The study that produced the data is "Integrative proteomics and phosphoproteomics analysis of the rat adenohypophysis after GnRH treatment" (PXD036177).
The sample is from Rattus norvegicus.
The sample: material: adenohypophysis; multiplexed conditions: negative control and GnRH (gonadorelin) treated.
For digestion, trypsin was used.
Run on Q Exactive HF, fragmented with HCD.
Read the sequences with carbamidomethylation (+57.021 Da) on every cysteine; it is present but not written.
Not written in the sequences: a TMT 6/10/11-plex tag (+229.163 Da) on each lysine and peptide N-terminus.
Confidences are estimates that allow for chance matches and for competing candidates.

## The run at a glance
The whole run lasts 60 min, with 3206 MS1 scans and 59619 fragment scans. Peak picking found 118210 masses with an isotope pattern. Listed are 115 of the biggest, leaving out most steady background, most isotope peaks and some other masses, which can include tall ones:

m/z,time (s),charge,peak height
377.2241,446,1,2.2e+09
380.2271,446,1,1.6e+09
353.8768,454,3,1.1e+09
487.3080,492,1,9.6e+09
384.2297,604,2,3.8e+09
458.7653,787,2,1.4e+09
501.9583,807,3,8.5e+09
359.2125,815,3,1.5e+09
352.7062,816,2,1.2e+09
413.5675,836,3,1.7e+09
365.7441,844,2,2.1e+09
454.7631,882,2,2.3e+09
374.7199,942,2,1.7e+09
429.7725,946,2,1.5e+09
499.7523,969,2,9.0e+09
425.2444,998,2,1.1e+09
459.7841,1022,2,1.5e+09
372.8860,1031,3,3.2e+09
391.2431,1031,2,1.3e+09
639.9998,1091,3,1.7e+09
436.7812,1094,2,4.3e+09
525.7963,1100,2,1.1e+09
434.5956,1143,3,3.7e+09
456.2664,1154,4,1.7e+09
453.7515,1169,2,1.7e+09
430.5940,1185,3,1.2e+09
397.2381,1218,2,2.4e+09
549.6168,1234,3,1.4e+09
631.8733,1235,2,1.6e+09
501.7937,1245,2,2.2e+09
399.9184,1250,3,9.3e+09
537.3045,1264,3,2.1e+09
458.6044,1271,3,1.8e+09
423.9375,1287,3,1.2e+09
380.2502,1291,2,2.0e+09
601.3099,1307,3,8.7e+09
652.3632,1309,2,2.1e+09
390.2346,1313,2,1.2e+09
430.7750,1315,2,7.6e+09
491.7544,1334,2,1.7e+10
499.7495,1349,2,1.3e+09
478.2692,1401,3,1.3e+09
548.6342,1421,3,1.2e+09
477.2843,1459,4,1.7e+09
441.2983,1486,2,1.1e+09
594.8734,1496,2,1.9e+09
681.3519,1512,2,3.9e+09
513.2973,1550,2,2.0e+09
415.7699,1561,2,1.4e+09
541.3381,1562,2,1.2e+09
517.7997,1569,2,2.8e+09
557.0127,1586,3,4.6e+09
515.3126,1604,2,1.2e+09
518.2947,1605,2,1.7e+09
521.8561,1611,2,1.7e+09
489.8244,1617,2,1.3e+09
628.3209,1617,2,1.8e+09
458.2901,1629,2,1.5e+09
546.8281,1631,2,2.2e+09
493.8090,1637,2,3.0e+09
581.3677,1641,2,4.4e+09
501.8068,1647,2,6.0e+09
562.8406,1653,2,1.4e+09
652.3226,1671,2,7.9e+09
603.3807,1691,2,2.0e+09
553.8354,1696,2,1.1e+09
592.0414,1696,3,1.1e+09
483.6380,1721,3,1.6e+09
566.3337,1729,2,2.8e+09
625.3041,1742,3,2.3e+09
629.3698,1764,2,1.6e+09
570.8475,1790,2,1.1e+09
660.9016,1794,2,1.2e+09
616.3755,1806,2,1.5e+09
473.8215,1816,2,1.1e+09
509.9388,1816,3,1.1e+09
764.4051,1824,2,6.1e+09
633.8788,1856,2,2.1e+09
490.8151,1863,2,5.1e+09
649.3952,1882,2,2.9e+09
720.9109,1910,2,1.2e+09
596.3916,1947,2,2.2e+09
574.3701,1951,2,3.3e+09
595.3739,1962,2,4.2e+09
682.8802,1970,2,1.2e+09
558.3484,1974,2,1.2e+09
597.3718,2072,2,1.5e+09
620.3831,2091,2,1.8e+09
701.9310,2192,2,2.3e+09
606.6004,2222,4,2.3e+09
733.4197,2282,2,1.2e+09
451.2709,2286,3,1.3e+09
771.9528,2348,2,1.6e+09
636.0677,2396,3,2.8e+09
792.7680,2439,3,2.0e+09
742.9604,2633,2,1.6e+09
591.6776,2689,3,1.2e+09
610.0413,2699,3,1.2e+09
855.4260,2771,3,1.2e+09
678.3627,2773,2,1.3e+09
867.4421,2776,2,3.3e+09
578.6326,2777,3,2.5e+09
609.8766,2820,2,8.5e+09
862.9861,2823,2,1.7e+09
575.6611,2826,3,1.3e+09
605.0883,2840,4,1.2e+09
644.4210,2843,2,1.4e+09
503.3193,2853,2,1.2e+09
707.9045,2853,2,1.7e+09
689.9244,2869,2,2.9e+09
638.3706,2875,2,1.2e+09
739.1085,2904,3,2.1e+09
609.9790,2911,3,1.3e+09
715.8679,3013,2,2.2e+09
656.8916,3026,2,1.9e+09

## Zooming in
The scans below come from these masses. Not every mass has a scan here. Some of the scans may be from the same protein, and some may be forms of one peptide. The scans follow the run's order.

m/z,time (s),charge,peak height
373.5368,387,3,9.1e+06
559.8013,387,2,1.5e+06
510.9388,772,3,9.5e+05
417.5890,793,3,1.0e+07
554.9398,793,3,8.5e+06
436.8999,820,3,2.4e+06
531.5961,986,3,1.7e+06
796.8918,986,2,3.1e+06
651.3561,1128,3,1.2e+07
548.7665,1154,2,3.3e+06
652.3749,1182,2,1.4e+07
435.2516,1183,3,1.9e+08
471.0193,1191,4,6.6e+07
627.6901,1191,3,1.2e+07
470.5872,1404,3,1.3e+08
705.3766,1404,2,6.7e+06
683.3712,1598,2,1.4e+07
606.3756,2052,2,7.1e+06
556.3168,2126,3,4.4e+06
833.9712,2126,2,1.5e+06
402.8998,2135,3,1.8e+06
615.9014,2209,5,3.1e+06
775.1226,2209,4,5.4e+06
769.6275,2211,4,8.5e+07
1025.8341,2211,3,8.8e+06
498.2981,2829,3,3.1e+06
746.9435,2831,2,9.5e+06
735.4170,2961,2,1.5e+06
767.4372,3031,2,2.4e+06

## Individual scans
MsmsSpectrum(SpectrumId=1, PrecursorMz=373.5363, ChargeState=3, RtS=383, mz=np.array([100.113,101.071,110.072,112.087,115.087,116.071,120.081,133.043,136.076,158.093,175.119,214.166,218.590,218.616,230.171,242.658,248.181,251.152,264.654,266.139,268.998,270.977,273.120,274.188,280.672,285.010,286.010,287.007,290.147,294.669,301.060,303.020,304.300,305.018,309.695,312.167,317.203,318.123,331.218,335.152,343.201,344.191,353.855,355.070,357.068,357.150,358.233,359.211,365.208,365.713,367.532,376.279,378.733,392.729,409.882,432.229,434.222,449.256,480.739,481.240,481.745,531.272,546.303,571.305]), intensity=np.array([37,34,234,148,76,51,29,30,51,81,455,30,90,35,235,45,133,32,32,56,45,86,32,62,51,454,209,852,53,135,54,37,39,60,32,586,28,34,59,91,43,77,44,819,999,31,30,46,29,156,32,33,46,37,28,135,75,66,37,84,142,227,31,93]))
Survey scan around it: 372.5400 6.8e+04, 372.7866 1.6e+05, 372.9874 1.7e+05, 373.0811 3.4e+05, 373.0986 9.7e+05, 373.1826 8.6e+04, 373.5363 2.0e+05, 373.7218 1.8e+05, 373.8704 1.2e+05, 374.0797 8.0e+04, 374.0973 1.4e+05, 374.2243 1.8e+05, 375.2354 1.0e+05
Fragment assignments: {"175.12": "y1 +R", "335.15": "y2 +C", "434.22": "y3 +V", "531.27": "y4 +P", "266.14": "y4++", "344.19": "y5++ +R", "317.20": "b1 +S", "432.23": "b2 +D", "294.67": "b3++ +R", "343.20": "b4++ +P", "392.73": "b5++ +V", "158.09": "y1-NH3", "318.12": "y2-NH3", "571.31": "b3-NH3", "367.53": "parent-H2O+++", "112.09": "immonium R-NH3", "133.04": "immonium C(cam)", "230.17": "whole tag"}
Sequence: SDRPVCR (firm)

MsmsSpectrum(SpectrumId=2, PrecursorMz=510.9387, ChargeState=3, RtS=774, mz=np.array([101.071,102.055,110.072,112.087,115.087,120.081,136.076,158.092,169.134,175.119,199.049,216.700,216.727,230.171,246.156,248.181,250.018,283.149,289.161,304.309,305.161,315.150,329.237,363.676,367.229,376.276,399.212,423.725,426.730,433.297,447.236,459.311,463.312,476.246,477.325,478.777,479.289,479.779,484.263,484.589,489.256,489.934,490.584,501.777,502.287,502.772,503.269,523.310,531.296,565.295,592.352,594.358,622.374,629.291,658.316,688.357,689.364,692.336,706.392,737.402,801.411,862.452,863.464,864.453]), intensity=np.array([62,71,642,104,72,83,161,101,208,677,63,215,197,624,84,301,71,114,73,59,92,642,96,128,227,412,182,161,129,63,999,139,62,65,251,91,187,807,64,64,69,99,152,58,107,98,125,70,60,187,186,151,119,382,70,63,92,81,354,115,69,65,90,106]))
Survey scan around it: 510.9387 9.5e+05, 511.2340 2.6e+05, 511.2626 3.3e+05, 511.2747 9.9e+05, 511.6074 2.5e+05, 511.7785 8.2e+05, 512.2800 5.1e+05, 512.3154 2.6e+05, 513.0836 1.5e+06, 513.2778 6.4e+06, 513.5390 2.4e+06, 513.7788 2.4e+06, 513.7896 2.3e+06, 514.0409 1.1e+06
Fragment assignments: {"376.28": "y1 +K", "477.33": "y2 +T", "592.35": "y3 +D", "706.39": "y4 +N", "367.23": "b1 +H", "629.29": "b3 +M(ox)D", "315.15": "b3++", "363.68": "b4++ +P", "459.31": "y2-H2O", "689.36": "y4-NH3", "565.30": "b3-CH4SO", "110.07": "immonium H", "230.17": "whole tag"}
Sequence: HM(ox)DPVNDTK (firm)

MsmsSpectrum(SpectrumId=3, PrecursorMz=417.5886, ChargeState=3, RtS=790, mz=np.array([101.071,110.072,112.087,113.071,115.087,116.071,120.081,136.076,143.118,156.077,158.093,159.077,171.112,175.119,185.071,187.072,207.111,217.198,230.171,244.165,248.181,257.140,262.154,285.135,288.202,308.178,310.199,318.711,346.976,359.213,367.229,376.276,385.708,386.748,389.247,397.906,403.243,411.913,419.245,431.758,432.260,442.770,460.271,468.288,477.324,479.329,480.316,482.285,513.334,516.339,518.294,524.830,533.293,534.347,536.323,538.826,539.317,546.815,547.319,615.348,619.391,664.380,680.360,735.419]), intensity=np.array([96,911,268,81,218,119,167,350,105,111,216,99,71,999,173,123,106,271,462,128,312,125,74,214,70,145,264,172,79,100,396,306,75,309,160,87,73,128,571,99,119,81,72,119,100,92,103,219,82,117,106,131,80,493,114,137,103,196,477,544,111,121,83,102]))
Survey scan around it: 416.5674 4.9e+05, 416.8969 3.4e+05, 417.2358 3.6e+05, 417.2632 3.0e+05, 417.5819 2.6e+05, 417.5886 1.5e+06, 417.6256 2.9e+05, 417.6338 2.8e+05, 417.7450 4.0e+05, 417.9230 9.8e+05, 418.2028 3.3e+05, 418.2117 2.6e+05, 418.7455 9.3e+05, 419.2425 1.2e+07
Fragment assignments: {"175.12": "y1 +R", "288.20": "y2 +L", "389.25": "y3 +T", "518.29": "y4 +E", "615.35": "y5 +P", "308.18": "y5++", "442.77": "y7++ +LR", "367.23": "b1 +H", "480.32": "b2 +L", "318.71": "b3++ +R", "431.76": "b5++ +PE", "482.29": "b6++ +T", "538.83": "b7++ +L", "158.09": "y1-NH3", "619.39": "b3-NH3", "310.20": "b3-NH3++", "411.91": "parent-NH3+++", "110.07": "immonium H", "112.09": "immonium R-NH3", "230.17": "whole tag"}
Sequence: HLRPETLR (firm)

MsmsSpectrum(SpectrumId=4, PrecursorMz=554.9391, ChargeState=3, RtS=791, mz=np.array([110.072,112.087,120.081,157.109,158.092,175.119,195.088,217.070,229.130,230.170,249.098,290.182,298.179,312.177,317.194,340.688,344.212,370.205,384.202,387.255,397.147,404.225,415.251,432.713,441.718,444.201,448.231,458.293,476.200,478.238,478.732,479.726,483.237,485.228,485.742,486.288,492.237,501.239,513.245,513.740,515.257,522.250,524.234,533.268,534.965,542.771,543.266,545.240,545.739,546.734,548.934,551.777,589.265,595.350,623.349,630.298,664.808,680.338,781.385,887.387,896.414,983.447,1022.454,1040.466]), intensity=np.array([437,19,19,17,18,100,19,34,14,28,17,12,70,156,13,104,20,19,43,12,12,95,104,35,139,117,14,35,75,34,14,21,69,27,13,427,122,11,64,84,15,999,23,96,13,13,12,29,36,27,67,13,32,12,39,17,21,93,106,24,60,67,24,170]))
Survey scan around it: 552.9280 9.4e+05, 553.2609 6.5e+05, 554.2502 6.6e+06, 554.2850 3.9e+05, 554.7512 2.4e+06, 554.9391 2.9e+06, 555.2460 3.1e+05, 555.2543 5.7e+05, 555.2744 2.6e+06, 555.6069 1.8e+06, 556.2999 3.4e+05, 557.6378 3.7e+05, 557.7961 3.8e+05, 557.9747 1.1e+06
Fragment assignments: {"175.12": "y1 +R", "317.19": "y3 +AA", "404.23": "y4 +S", "533.27": "y5 +E", "680.34": "y6 +F", "781.39": "y7 +T", "896.41": "y8 +D", "983.45": "y9 +S", "1040.47": "y10 +G", "589.27": "y11++ +H", "344.21": "b1 +N", "415.25": "b2 +A", "486.29": "b3 +A", "623.35": "b4 +H", "312.18": "b4++", "340.69": "b5++ +G", "384.20": "b6++ +S", "441.72": "b7++ +D", "492.24": "b8++ +T", "630.30": "b10++ +FE", "157.11": "y1-H2O", "158.09": "y1-NH3", "229.13": "y2-NH3", "515.26": "y5-H2O", "1022.45": "y10-H2O", "432.71": "b7-H2O++", "483.24": "b8-H2O++", "664.81": "b11-H2O++", "387.26": "a2", "458.29": "a3", "595.35": "a4", "548.93": "parent-H2O+++", "195.09": "internal HG", "397.15": "internal HGSD", "110.07": "immonium H", "112.09": "immonium R-NH3", "120.08": "immonium F", "230.17": "whole tag"}
Sequence: NAAHGSDTFESAAR (firm)

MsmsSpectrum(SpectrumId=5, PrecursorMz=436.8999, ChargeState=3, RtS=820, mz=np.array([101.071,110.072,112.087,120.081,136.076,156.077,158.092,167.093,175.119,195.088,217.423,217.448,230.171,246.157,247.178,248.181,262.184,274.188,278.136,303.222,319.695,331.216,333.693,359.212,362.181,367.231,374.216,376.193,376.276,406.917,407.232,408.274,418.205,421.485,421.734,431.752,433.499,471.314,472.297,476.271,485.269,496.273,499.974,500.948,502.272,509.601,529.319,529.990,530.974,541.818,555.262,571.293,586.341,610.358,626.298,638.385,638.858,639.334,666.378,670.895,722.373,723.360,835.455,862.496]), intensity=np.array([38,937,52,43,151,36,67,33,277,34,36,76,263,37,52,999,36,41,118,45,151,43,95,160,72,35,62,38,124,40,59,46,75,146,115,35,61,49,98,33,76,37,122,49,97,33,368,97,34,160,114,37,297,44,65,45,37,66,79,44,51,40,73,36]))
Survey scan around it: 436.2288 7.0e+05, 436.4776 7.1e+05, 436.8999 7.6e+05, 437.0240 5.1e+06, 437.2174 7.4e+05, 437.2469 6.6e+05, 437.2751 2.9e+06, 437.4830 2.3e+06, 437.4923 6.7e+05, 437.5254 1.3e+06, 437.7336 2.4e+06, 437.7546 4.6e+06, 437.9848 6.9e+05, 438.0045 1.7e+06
Fragment assignments: {"175.12": "y1 +R", "418.21": "y3 +QD", "555.26": "y4 +H", "278.14": "y4++", "626.30": "y5 +A", "723.36": "y6 +P", "362.18": "y6++", "471.31": "b3 +LGA", "586.34": "b4 +D", "158.09": "y1-NH3", "101.07": "immonium Q", "110.07": "immonium H", "112.09": "immonium R-NH3", "230.17": "whole tag"}
Sequence: LGADPAHQDR (firm)

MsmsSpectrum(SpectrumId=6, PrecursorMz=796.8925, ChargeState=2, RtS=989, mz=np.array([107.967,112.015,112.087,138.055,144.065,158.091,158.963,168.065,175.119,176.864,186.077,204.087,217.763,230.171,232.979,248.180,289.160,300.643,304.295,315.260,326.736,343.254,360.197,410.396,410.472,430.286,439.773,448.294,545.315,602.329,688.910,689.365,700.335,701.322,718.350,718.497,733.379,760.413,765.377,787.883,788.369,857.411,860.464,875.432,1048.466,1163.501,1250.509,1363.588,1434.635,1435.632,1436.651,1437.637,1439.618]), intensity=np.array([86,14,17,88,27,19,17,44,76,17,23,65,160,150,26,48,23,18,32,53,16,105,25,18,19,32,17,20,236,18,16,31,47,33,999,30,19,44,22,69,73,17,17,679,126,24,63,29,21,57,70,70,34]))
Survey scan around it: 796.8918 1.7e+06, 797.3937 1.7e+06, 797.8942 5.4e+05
Fragment assignments: {"175.12": "y1 +R", "289.16": "y3 +GG", "360.20": "y4 +A", "718.35": "y8", "1048.47": "y12", "1163.50": "y13 +D", "1250.51": "y14 +S", "343.25": "b1 +L", "430.29": "b2 +S", "545.32": "b3 +D", "602.33": "b4 +G", "689.37": "b5 +S", "760.41": "b6 +A", "875.43": "b7 +D", "158.09": "y1-NH3", "700.34": "y8-H2O", "701.32": "y8-NH3", "857.41": "b7-H2O", "315.26": "a1", "787.88": "parent-H2O++", "788.37": "parent-NH3++", "112.09": "immonium R-NH3", "230.17": "whole tag"}
Sequence: LSDGSADPSSSAGGR (firm)

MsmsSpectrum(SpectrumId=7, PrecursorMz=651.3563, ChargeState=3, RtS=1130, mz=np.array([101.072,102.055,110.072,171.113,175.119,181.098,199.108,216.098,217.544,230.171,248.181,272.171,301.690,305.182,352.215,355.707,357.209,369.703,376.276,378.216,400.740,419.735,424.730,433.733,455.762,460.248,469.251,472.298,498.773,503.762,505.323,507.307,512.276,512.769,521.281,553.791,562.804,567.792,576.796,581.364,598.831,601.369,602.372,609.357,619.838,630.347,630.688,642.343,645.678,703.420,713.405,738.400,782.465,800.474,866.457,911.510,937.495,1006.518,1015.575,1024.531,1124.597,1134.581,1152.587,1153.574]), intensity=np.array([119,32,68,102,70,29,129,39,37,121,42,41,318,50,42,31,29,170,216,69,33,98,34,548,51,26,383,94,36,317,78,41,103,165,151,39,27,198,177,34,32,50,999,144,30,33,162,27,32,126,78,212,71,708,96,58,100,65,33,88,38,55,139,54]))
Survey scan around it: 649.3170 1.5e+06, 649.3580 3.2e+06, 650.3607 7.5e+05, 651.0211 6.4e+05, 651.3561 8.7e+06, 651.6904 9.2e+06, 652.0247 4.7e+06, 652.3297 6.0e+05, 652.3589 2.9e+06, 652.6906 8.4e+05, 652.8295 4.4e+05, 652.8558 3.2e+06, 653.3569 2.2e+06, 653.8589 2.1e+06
Fragment assignments: {"376.28": "y1 +K", "505.32": "y2 +E", "602.37": "y3 +P", "301.69": "y3++", "703.42": "y4 +T", "352.22": "y4++", "800.47": "y5 +P", "400.74": "y5++", "472.30": "b2 +LE", "609.36": "b3 +H", "305.18": "b3++", "738.40": "b4 +E", "369.70": "b4++", "866.46": "b5 +Q", "433.73": "b5++", "937.50": "b6 +A", "469.25": "b6++", "1024.53": "b7 +S", "512.77": "b7++", "1152.59": "b8 +Q", "576.80": "b8++", "782.47": "y5-H2O", "911.51": "y6-NH3", "455.76": "y6-H2O++", "598.83": "y9-H2O++", "424.73": "b5-H2O++", "460.25": "b6-H2O++", "1006.52": "b7-H2O", "503.76": "b7-H2O++", "1134.58": "b8-H2O", "567.79": "b8-H2O++", "581.36": "a3", "1124.60": "a8", "645.68": "parent-NH3+++", "171.11": "internal PT-CO", "181.10": "internal PT-H2O", "199.11": "internal PT", "216.10": "internal SQ", "101.07": "immonium Q", "102.06": "immonium E", "110.07": "immonium H", "230.17": "whole tag"}
Sequence: LEHEQASQPTPEK (firm)

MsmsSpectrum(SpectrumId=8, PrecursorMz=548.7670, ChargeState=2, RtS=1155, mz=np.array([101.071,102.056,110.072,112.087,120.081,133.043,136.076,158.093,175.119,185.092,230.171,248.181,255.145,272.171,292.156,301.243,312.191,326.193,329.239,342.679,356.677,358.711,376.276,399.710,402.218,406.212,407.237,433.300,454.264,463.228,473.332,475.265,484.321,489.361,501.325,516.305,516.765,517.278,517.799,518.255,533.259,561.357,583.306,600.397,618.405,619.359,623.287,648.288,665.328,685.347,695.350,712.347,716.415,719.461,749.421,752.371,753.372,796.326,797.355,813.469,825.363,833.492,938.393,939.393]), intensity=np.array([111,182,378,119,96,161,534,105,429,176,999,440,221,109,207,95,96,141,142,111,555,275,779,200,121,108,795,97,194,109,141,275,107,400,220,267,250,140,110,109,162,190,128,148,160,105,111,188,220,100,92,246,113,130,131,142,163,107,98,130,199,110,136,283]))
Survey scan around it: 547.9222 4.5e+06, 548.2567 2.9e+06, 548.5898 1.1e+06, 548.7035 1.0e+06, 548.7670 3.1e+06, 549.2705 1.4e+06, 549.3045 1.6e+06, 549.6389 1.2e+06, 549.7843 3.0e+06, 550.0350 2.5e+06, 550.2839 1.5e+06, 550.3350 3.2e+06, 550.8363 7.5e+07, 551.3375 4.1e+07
Fragment assignments: {"175.12": "y1 +R", "272.17": "y2 +P", "796.33": "y6", "518.26": "b3 +ACG", "665.33": "b4 +F", "825.36": "b5 +C", "158.09": "y1-NH3", "255.15": "y2-NH3", "112.09": "immonium R-NH3", "120.08": "immonium F", "133.04": "immonium C(cam)", "230.17": "whole tag"}
Sequence: ACGFCPR (good)
Likely interfering peptide: DGMDNQGGYGSVGR/3 at m/z 547.92, with b2 402.22, y5 475.27, b3 533.26, b4 648.29, y7 695.35, y8 752.37

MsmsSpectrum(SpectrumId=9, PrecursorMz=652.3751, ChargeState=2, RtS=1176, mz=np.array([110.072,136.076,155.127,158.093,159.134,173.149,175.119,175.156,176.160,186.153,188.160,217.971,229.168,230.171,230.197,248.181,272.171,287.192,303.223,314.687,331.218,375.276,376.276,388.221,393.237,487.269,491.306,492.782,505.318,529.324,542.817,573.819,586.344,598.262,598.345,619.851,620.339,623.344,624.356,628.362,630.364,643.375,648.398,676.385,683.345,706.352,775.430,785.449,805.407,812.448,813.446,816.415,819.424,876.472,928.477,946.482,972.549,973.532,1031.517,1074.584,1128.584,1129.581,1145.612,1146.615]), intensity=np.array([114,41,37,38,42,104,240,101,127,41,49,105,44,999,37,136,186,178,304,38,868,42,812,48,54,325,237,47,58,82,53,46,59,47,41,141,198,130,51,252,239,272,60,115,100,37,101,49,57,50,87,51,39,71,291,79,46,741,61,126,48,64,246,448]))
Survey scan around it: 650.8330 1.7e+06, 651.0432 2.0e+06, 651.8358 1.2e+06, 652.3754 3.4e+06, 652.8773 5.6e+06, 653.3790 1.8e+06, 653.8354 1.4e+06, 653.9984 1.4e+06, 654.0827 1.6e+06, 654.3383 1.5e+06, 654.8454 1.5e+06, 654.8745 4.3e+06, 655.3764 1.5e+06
Fragment assignments: {"376.28": "y1 +K", "491.31": "y2 +D", "628.36": "y3 +H", "775.43": "y4 +F", "388.22": "y4++", "876.47": "y5 +T", "973.53": "y6 +P", "487.27": "y6++", "331.22": "b1 +T", "529.32": "b3 +PT", "676.39": "b4 +F", "813.45": "b5 +H", "928.48": "b6 +D", "303.22": "a1", "785.45": "a5", "643.38": "parent-H2O++", "598.26": "internal PTFHD", "110.07": "immonium H", "230.17": "whole tag"}
Sequence: TPTFHDK (firm)

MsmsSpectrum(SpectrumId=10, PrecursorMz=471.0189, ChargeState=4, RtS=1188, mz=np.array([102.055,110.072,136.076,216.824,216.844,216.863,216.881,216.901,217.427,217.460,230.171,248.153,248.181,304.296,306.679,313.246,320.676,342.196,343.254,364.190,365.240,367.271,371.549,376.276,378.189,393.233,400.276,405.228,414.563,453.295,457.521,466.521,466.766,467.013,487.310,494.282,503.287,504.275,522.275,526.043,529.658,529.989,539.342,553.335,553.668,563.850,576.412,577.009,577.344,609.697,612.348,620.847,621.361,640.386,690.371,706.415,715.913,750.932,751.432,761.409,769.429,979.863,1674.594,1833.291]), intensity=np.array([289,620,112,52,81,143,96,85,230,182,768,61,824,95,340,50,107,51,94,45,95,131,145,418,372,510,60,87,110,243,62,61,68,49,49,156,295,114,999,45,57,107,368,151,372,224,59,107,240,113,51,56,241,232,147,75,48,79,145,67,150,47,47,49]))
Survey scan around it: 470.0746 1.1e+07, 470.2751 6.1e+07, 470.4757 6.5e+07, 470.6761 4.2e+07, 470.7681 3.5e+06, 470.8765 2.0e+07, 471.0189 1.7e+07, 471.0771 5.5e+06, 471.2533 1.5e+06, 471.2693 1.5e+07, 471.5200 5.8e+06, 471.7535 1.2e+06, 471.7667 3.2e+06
Fragment assignments: {"376.28": "y1 +K", "539.34": "y2 +Y", "640.39": "y3 +T", "769.43": "y4 +E", "563.85": "y5++ +K", "621.36": "y6++ +D", "343.25": "b1 +L", "503.29": "b2 +C", "320.68": "b3++ +H", "378.19": "b4++ +D", "371.55": "b5+++ +K", "414.56": "b6+++ +E", "612.35": "a3", "466.52": "parent-H2O++++", "466.77": "parent-NH3++++", "102.06": "immonium E", "110.07": "immonium H", "136.08": "immonium Y", "230.17": "whole tag", "467.01": "parent-NH3++++ iso1"}
Sequence: LCHDKETYK (firm)

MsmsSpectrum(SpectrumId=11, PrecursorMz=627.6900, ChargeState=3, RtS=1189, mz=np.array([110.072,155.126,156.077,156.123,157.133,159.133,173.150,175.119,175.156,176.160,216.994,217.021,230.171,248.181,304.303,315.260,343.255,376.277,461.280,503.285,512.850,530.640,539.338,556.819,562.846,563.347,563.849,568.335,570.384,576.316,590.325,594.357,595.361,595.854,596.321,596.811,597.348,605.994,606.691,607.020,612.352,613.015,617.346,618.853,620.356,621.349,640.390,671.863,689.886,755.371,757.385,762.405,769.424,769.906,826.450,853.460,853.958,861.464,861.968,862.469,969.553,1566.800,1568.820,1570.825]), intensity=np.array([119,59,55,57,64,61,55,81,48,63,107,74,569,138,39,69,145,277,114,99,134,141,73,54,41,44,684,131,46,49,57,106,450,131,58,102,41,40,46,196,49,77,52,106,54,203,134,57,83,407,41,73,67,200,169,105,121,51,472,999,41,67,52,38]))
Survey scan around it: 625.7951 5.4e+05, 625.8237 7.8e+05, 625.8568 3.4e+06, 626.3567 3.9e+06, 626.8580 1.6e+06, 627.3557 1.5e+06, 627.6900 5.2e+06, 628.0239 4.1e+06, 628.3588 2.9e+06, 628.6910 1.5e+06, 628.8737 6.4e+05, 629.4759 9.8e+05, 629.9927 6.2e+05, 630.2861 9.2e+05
Same neutral mass as scan 10, in a different charge state and at about the same time. Shared peaks include that scan's b1, b2, y1, y2, y3, y4 and y5++.
Fragment assignments: {"376.28": "y1 +K", "539.34": "y2 +Y", "640.39": "y3 +T", "769.42": "y4 +E", "563.85": "y5++ +K", "689.89": "y7++ +HD", "769.91": "y8++ +C", "343.26": "b1 +L", "503.29": "b2 +C", "755.37": "b4 +HD", "556.82": "b5++ +K", "671.86": "b7++ +ET", "315.26": "a1", "612.35": "a3", "110.07": "immonium H", "230.17": "whole tag"}
Sequence: LCHDKETYK (firm)

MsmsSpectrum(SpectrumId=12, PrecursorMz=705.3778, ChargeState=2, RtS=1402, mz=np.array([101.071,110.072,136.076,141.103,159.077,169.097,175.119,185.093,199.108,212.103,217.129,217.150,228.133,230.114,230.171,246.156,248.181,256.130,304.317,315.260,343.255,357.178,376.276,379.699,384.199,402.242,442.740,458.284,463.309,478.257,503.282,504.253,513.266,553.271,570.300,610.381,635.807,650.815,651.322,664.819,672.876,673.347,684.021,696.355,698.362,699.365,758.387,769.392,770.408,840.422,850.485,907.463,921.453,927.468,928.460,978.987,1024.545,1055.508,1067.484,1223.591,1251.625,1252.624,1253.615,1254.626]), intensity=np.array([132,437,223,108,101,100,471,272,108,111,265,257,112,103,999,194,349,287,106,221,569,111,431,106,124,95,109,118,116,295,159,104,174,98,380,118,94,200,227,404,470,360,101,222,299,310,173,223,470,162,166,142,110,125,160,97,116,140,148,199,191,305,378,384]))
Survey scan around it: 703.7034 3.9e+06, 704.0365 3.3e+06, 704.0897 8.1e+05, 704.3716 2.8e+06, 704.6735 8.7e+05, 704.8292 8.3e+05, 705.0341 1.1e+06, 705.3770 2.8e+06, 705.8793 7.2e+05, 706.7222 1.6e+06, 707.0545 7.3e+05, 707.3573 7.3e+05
Fragment assignments: {"376.28": "y1 +K", "463.31": "y2 +S", "610.38": "y3 +F", "770.41": "y4 +C", "907.46": "y5 +H", "1067.48": "y6 +C", "343.26": "b1 +I", "503.28": "b2 +C", "315.26": "a1", "110.07": "immonium H", "230.17": "whole tag"}
Sequence: ICHCFSK (firm)

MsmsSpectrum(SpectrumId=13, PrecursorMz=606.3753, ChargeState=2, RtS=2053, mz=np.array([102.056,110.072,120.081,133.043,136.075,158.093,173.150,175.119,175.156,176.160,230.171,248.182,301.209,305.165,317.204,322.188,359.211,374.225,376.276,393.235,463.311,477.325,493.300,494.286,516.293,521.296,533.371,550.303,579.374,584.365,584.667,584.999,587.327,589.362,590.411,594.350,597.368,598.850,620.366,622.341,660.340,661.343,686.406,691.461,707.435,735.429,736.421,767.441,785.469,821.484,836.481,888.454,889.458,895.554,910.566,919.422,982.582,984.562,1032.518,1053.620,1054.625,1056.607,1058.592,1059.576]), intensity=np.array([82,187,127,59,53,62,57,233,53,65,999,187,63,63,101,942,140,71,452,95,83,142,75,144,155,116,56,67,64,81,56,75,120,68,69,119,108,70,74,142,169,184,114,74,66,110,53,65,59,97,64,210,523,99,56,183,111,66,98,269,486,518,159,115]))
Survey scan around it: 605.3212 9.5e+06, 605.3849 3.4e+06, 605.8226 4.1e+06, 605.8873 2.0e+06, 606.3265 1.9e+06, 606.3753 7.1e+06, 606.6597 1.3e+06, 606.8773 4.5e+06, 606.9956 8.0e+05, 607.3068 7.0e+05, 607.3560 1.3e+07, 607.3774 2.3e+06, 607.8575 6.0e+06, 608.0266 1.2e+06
Fragment assignments: {"376.28": "y1 +K", "477.33": "y2 +T", "590.41": "y3 +I", "691.46": "y4 +T", "895.55": "y6 +GF", "317.20": "b1 +S", "374.23": "b2 +G", "521.30": "b3 +F", "622.34": "b4 +T", "735.43": "b5 +I", "836.48": "b6 +T", "493.30": "a3", "594.35": "a4", "707.44": "a5", "597.37": "parent-H2O++", "120.08": "immonium F", "230.17": "whole tag"}
Sequence: SGFTITK (firm)

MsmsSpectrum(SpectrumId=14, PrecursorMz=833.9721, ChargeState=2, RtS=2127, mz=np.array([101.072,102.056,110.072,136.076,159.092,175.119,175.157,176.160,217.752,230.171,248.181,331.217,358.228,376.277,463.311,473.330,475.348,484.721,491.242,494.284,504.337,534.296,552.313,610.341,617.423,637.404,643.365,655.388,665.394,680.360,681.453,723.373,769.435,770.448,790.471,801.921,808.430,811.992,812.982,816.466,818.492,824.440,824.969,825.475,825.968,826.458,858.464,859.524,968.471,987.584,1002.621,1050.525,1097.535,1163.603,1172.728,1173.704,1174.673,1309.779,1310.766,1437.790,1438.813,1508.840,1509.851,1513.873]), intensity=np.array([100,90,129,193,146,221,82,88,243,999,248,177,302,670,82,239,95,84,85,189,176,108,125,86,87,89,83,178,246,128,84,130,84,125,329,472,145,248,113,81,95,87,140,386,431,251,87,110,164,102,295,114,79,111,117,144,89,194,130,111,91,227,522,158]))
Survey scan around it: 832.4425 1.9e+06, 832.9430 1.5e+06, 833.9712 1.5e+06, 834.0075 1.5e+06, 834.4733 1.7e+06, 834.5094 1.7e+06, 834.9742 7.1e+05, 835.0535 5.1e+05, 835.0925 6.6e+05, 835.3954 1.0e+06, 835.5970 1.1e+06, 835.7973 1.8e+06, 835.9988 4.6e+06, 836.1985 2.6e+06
Fragment assignments: {"376.28": "y1 +K", "504.34": "y2 +Q", "617.42": "y3 +I", "859.52": "y5 +NQ", "987.58": "y6 +Q", "331.22": "b1 +T", "494.28": "b2 +Y", "680.36": "b3 +W", "808.43": "b4 +Q", "1050.53": "b6 +NQ", "1163.60": "b7 +I", "824.97": "parent-H2O++", "101.07": "immonium Q", "136.08": "immonium Y", "159.09": "immonium W", "230.17": "whole tag"}
Sequence: TYWQNQIQK (firm)

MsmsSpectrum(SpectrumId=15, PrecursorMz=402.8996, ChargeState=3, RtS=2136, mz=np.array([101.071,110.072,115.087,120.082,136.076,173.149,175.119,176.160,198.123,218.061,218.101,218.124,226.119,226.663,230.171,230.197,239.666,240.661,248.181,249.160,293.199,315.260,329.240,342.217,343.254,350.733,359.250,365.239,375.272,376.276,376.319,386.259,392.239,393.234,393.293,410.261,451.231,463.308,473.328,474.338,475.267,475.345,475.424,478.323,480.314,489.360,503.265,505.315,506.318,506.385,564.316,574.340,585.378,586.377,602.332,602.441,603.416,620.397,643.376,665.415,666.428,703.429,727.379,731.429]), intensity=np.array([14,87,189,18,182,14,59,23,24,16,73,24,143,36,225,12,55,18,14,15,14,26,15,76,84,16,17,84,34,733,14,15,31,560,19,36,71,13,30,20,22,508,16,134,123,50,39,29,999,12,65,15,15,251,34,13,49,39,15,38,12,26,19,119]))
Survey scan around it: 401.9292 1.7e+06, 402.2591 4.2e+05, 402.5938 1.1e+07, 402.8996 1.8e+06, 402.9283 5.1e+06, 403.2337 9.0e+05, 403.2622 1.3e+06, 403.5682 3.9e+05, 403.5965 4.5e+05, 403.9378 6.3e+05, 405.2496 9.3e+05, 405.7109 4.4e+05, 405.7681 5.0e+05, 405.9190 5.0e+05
Fragment assignments: {"175.12": "y1 +R", "451.23": "y3 +FE", "226.12": "y3++", "564.32": "y4 +L", "727.38": "y5 +Y", "343.25": "b1 +I", "480.31": "b2 +H", "240.66": "b2++", "643.38": "b3 +Y", "315.26": "a1", "110.07": "immonium H", "120.08": "immonium F", "136.08": "immonium Y", "230.17": "whole tag"}
Sequence: IHYLFER (firm)

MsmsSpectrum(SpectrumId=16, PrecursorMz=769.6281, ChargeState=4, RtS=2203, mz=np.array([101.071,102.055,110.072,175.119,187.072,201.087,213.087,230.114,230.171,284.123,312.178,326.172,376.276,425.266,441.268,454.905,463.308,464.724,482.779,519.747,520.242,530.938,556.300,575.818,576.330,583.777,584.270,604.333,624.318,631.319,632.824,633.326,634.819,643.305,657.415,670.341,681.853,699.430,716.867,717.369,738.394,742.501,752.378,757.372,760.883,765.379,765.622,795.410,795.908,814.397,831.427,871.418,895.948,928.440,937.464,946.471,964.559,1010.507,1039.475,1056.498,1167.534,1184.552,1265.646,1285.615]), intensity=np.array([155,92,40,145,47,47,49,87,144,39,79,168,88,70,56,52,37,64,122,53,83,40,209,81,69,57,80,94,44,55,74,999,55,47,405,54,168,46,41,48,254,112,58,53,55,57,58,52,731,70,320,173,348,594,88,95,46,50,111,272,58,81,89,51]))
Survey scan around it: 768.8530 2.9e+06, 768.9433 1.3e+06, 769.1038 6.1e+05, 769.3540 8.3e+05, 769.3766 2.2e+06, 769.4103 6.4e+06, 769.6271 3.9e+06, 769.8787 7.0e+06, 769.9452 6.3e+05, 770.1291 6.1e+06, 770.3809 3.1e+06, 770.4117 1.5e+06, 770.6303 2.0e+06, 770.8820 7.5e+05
Fragment assignments: {"175.12": "y1 +R", "312.18": "y2 +H", "556.30": "y4 +PF", "670.34": "y5 +N", "757.37": "y6 +S", "814.40": "y7 +G", "871.42": "y8 +G", "928.44": "y9 +G", "464.72": "y9++", "1056.50": "y10 +Q", "1184.55": "y11 +Q", "1285.62": "y12 +T", "643.31": "y12++", "425.27": "b3++ +KFD", "964.56": "b4 +D", "482.78": "b4++", "1265.65": "b7 +GED", "633.33": "b7++", "681.85": "b8++ +P", "738.39": "b9++ +L", "795.91": "b10++ +D", "831.43": "b11++ +A", "895.95": "b12++ +E", "946.47": "b13++ +T", "1010.51": "b14++ +Q", "1039.48": "y10-NH3", "519.75": "y10-H2O++", "520.24": "y10-NH3++", "1167.53": "y11-NH3", "583.78": "y11-H2O++", "584.27": "y11-NH3++", "624.32": "b7-H2O++", "937.46": "b13-H2O++", "187.07": "internal GE", "201.09": "internal AE", "213.09": "internal DP", "230.11": "internal TQ", "326.17": "internal DPL", "101.07": "immonium Q", "102.06": "immonium E", "110.07": "immonium H", "230.17": "whole tag"}
Sequence: KFDDGEDPLDAETQQGGGSNPFHR (firm)

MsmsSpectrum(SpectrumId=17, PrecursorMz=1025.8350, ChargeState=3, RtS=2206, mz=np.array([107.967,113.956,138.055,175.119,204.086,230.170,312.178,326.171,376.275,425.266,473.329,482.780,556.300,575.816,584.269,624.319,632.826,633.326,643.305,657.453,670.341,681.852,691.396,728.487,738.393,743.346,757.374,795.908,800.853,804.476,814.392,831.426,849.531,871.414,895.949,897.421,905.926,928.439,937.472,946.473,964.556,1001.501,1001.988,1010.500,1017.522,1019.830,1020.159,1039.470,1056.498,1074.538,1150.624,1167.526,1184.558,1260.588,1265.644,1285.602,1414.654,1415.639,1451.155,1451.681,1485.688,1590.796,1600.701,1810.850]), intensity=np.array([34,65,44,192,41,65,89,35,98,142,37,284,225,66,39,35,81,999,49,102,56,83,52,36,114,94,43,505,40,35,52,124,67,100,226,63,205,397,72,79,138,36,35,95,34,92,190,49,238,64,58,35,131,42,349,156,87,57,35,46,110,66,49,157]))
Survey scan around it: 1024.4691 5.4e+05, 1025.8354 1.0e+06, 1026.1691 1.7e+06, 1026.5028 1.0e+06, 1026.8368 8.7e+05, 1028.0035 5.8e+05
Same neutral mass as scan 16, in a different charge state and at about the same time. The peaks in common include that scan's y6, y7, y8, y9, y10, y11, y12 and y12++.
Fragment assignments: {"175.12": "y1 +R", "312.18": "y2 +H", "556.30": "y4 +PF", "670.34": "y5 +N", "757.37": "y6 +S", "814.39": "y7 +G", "871.41": "y8 +G", "928.44": "y9 +G", "1056.50": "y10 +Q", "1184.56": "y11 +Q", "1285.60": "y12 +T", "643.31": "y12++", "1414.65": "y13 +E", "1485.69": "y14 +A", "743.35": "y14++", "1600.70": "y15 +D", "800.85": "y15++", "1810.85": "y17 +PL", "905.93": "y17++", "849.53": "b3 +KFD", "425.27": "b3++", "964.56": "b4 +D", "482.78": "b4++", "1150.62": "b6 +GE", "575.82": "b6++", "1265.64": "b7 +D", "633.33": "b7++", "681.85": "b8++ +P", "738.39": "b9++ +L", "1590.80": "b10 +D", "795.91": "b10++", "831.43": "b11++ +A", "895.95": "b12++ +E", "946.47": "b13++ +T", "1010.50": "b14++ +Q", "1074.54": "b15++ +Q", "1260.59": "b20++", "1039.47": "y10-NH3", "1167.53": "y11-NH3", "584.27": "y11-NH3++", "897.42": "y17-NH3++", "624.32": "b7-H2O++", "937.47": "b13-H2O++", "1001.50": "b14-H2O++", "1001.99": "b14-NH3++", "1019.83": "parent-H2O+++", "1020.16": "parent-NH3+++", "326.17": "internal DPL", "230.17": "whole tag"}
Sequence: KFDDGEDPLDAETQQGGGSNPFHR (firm)

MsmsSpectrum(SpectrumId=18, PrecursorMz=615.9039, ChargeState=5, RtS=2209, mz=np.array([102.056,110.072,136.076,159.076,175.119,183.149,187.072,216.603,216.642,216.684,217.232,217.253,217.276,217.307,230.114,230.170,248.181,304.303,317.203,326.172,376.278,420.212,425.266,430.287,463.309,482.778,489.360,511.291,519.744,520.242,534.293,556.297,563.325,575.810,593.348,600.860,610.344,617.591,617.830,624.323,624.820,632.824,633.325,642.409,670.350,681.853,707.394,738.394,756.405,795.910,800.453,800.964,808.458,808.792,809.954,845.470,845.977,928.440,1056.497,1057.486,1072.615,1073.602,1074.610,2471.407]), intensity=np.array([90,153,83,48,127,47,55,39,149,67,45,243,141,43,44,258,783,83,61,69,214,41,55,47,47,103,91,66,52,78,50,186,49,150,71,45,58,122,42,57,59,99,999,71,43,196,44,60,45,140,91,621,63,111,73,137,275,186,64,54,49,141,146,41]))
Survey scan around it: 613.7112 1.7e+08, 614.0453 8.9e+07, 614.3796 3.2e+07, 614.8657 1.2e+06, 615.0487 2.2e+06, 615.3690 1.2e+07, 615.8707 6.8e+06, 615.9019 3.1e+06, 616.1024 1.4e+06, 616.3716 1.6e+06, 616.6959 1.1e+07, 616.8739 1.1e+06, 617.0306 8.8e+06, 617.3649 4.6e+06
Same neutral mass as scan 17, in a different charge state and at about the same time. The peaks in common include scan 17's b8++, b9++, b10++, y1, y4, y5, y9 and y10.
Fragment assignments: {"175.12": "y1 +R", "556.30": "y4 +PFH", "670.35": "y5 +N", "928.44": "y9", "1056.50": "y10 +Q", "425.27": "b3++ +KFD", "482.78": "b4++ +D", "511.29": "b5++ +G", "575.81": "b6++ +E", "633.33": "b7++ +D", "681.85": "b8++ +P", "738.39": "b9++ +L", "795.91": "b10++ +D", "519.74": "y10-H2O++", "520.24": "y10-NH3++", "624.32": "b7-H2O++", "624.82": "b7-NH3++", "326.17": "internal DPL", "102.06": "immonium E", "110.07": "immonium H", "230.17": "whole tag"}
Sequence: KFDDGEDPLDAETQQGGGSNPFHR (firm)

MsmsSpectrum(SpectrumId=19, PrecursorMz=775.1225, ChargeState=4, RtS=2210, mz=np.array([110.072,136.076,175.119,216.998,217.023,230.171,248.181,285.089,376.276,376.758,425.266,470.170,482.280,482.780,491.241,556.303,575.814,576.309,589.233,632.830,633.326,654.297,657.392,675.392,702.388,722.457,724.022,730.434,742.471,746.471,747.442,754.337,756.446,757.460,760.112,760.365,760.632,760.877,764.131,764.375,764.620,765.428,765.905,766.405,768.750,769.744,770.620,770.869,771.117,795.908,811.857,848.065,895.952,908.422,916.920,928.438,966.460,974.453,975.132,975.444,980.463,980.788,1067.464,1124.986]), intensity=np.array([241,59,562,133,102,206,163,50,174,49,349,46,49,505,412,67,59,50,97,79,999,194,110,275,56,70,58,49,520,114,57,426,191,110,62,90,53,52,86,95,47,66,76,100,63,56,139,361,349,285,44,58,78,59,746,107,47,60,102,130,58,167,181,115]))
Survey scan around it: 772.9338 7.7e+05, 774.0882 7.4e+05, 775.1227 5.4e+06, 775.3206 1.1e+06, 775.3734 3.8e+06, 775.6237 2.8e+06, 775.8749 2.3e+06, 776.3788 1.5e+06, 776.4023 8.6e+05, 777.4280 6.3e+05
Fragment assignments: -
Sequence: no peptide assigned

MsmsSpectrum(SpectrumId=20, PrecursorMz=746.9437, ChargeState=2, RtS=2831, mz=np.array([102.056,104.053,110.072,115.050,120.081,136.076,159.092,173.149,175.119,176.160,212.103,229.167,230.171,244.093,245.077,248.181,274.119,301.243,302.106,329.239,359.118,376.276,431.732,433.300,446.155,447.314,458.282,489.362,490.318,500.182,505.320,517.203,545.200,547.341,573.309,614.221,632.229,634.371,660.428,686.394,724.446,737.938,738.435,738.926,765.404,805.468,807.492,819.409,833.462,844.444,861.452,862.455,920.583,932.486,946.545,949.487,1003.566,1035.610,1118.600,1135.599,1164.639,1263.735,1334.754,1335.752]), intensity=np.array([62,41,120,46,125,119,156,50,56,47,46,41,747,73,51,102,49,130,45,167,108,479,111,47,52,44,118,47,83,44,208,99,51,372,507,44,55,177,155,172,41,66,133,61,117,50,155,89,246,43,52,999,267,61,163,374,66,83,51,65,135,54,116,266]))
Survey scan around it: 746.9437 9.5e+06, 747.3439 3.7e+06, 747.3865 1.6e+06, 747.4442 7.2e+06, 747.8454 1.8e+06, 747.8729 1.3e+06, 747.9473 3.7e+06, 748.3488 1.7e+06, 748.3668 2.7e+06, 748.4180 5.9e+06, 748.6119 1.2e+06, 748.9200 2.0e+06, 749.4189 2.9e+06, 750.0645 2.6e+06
Fragment assignments: {"376.28": "y1 +K", "490.32": "y2 +N", "547.34": "y3 +G", "660.43": "y4 +I", "807.49": "y5 +F", "920.58": "y6 +L", "1035.61": "y7 +D", "1164.64": "y8 +E", "329.24": "b1 +V", "458.28": "b2 +E", "573.31": "b3 +D", "686.39": "b4 +L", "833.46": "b5 +F", "946.55": "b6 +I", "1003.57": "b7 +G", "301.24": "a1", "805.47": "a5", "737.94": "parent-H2O++", "738.44": "parent-NH3++", "245.08": "internal ED", "102.06": "immonium E", "120.08": "immonium F", "230.17": "whole tag"}
Sequence: VEDLFIGNK (firm)

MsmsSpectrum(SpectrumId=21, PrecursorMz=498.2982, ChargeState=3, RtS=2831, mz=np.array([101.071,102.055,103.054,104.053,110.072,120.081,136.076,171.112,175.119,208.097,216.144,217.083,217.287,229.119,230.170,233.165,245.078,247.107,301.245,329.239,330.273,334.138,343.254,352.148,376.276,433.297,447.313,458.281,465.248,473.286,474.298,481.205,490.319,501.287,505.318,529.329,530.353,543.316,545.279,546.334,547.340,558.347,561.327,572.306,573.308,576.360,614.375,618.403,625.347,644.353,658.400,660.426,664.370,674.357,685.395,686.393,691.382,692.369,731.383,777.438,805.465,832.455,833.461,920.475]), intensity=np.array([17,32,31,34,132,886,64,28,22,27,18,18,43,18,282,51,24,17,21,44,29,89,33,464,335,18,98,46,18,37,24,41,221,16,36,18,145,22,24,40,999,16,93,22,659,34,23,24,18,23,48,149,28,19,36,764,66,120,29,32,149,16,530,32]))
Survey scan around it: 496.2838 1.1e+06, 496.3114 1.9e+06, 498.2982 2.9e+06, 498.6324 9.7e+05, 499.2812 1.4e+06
Same neutral mass as scan 20, in a different charge state and at about the same time. Shared peaks include that scan's b2, b3, b4, b5, y1, y2, y3 and y4.
Fragment assignments: {"376.28": "y1 +K", "490.32": "y2 +N", "547.34": "y3 +G", "660.43": "y4 +I", "329.24": "b1 +V", "458.28": "b2 +E", "573.31": "b3 +D", "686.39": "b4 +L", "833.46": "b5 +F", "529.33": "y3-H2O", "301.25": "a1", "658.40": "a4", "805.47": "a5", "171.11": "internal IG", "217.08": "internal ED-CO", "229.12": "internal DL", "245.08": "internal ED", "102.06": "immonium E", "120.08": "immonium F", "230.17": "whole tag"}
Sequence: VEDLFIGNK (firm)

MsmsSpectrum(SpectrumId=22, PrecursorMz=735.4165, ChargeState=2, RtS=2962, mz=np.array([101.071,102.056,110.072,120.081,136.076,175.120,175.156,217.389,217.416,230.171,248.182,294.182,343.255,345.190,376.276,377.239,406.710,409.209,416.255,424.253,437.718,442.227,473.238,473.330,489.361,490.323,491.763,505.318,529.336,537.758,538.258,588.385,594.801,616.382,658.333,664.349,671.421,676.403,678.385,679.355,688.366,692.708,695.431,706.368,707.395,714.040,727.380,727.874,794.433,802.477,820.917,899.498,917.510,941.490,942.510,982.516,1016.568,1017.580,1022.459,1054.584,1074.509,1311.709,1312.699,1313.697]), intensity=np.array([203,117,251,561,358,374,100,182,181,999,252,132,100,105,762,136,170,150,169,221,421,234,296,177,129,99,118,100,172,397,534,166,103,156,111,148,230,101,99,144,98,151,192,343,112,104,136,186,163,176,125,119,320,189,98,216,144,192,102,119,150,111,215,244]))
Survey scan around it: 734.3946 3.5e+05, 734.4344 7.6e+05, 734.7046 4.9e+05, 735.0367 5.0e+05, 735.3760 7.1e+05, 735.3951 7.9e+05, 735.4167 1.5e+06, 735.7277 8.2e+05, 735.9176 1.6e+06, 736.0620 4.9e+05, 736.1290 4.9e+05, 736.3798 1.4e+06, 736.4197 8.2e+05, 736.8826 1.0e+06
Fragment assignments: {"376.28": "y1 +K", "505.32": "y2 +E", "794.43": "y5 +GTM", "941.49": "y6 +F", "1054.58": "y7 +L", "416.26": "b1 +W", "529.34": "b2 +L", "676.40": "b3 +F", "102.06": "immonium E", "120.08": "immonium F", "230.17": "whole tag"}
Sequence: WLFGTMEK (firm)

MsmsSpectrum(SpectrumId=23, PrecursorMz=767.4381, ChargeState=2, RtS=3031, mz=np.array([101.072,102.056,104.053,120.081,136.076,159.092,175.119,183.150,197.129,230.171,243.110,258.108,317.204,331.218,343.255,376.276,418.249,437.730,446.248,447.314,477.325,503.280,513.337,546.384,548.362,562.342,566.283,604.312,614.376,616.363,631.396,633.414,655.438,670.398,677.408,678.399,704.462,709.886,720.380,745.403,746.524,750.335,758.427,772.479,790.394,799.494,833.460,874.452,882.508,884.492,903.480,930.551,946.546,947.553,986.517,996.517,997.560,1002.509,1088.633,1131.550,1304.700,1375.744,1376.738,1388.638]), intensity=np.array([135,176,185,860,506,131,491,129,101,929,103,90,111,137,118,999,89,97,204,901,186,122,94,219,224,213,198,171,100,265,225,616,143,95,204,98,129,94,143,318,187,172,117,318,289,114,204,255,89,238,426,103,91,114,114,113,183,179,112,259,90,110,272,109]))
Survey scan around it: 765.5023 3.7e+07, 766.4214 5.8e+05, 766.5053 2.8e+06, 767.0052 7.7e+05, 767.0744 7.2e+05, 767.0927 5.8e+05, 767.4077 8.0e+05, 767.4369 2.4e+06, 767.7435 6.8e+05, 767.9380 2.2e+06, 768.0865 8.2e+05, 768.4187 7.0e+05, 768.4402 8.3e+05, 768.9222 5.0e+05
Fragment assignments: {"175.12": "y1 +R", "631.40": "y5", "930.55": "y7 +WL", "1088.63": "y9 +SA", "317.20": "b1 +S", "446.25": "b2 +E", "604.31": "b4 +SA", "790.39": "b5 +W", "903.48": "b6 +L", "614.38": "y5-NH3", "418.25": "a2", "758.43": "parent-H2O++", "102.06": "immonium E", "120.08": "immonium F", "159.09": "immonium W", "230.17": "whole tag"}
Sequence: SESAWLPVFIR (firm)
Likely interfering peptide: SWIEEQEMGSFLSVAK/3 at m/z 767.08, with y1 376.28, y2 447.31, b2 503.28, y3 546.38, b3 616.36, y4 633.41, b5 874.45, b6 1002.51, b7 1131.55

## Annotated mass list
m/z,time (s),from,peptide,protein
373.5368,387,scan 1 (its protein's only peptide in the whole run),SDRPVCR,Prr3 (rests on one peptide)
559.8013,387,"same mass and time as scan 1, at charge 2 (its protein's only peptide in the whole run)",SDRPVCR,Prr3 (rests on one peptide)
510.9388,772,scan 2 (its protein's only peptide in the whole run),HM(ox)DPVNDTK,Arhgap39 (rests on one peptide)
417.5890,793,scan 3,HLRPETLR,Nme7
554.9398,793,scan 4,NAAHGSDTFESAAR,Nme7
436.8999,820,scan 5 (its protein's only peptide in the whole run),LGADPAHQDR,Nfkbil1 (rests on one peptide)
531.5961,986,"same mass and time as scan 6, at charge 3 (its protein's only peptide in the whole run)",LSDGSADPSSSAGGR,Brat1 (rests on one peptide)
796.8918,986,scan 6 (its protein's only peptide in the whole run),LSDGSADPSSSAGGR,Brat1 (rests on one peptide)
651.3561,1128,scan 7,LEHEQASQPTPEK,Dtnb
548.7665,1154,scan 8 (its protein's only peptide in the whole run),ACGFCPR,Ddhd1 (rests on one peptide)
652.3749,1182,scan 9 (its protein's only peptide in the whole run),TPTFHDK,Cox7b (rests on one peptide)
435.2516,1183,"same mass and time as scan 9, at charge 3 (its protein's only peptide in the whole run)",TPTFHDK,Cox7b (rests on one peptide)
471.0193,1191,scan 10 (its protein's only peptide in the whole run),LCHDKETYK,Itm2b (rests on one peptide)
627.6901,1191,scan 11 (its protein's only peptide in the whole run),LCHDKETYK,Itm2b (rests on one peptide)
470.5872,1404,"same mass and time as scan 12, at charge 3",ICHCFSK,Dnajc3
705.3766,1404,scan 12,ICHCFSK,Dnajc3
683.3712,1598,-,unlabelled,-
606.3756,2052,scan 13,SGFTITK,Nme7
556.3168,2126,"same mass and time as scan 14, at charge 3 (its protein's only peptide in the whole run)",TYWQNQIQK,Trim5 (rests on one peptide)
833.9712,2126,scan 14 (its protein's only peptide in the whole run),TYWQNQIQK,Trim5 (rests on one peptide)
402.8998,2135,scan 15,IHYLFER,Frem1
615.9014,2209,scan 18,KFDDGEDPLDAETQQGGGSNPFHR,Dnajc3
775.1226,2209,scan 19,unlabelled,-
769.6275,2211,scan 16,KFDDGEDPLDAETQQGGGSNPFHR,Dnajc3
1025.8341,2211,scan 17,KFDDGEDPLDAETQQGGGSNPFHR,Dnajc3
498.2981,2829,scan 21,VEDLFIGNK,Nme7
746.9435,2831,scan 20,VEDLFIGNK,Nme7
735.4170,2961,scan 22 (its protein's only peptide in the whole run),WLFGTMEK,Chka (rests on one peptide)
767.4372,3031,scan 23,SESAWLPVFIR,Frem1

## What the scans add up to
- Scans 3, 4, 13, 20 and 21: 4 peptides of Nucleoside diphosphate kinase homolog 7 (Nme7, Q9QXL7). These scans cover residues 76-84, 135-141, 222-235 and 354-361 of its 395 residues.
- Scans 12, 16, 17 and 18: 2 peptides of DnaJ homolog subfamily C member 3 (Dnajc3, Q9R0T3). These scans cover residues 312-318 and 457-480 of its 504 residues.
- Scans 15 and 23: 2 peptides of Fras1 related extracellular matrix 1 (Frem1, A0A0G2KB00). These scans cover residues 283-293 and 1305-1311 of its 2167 residues.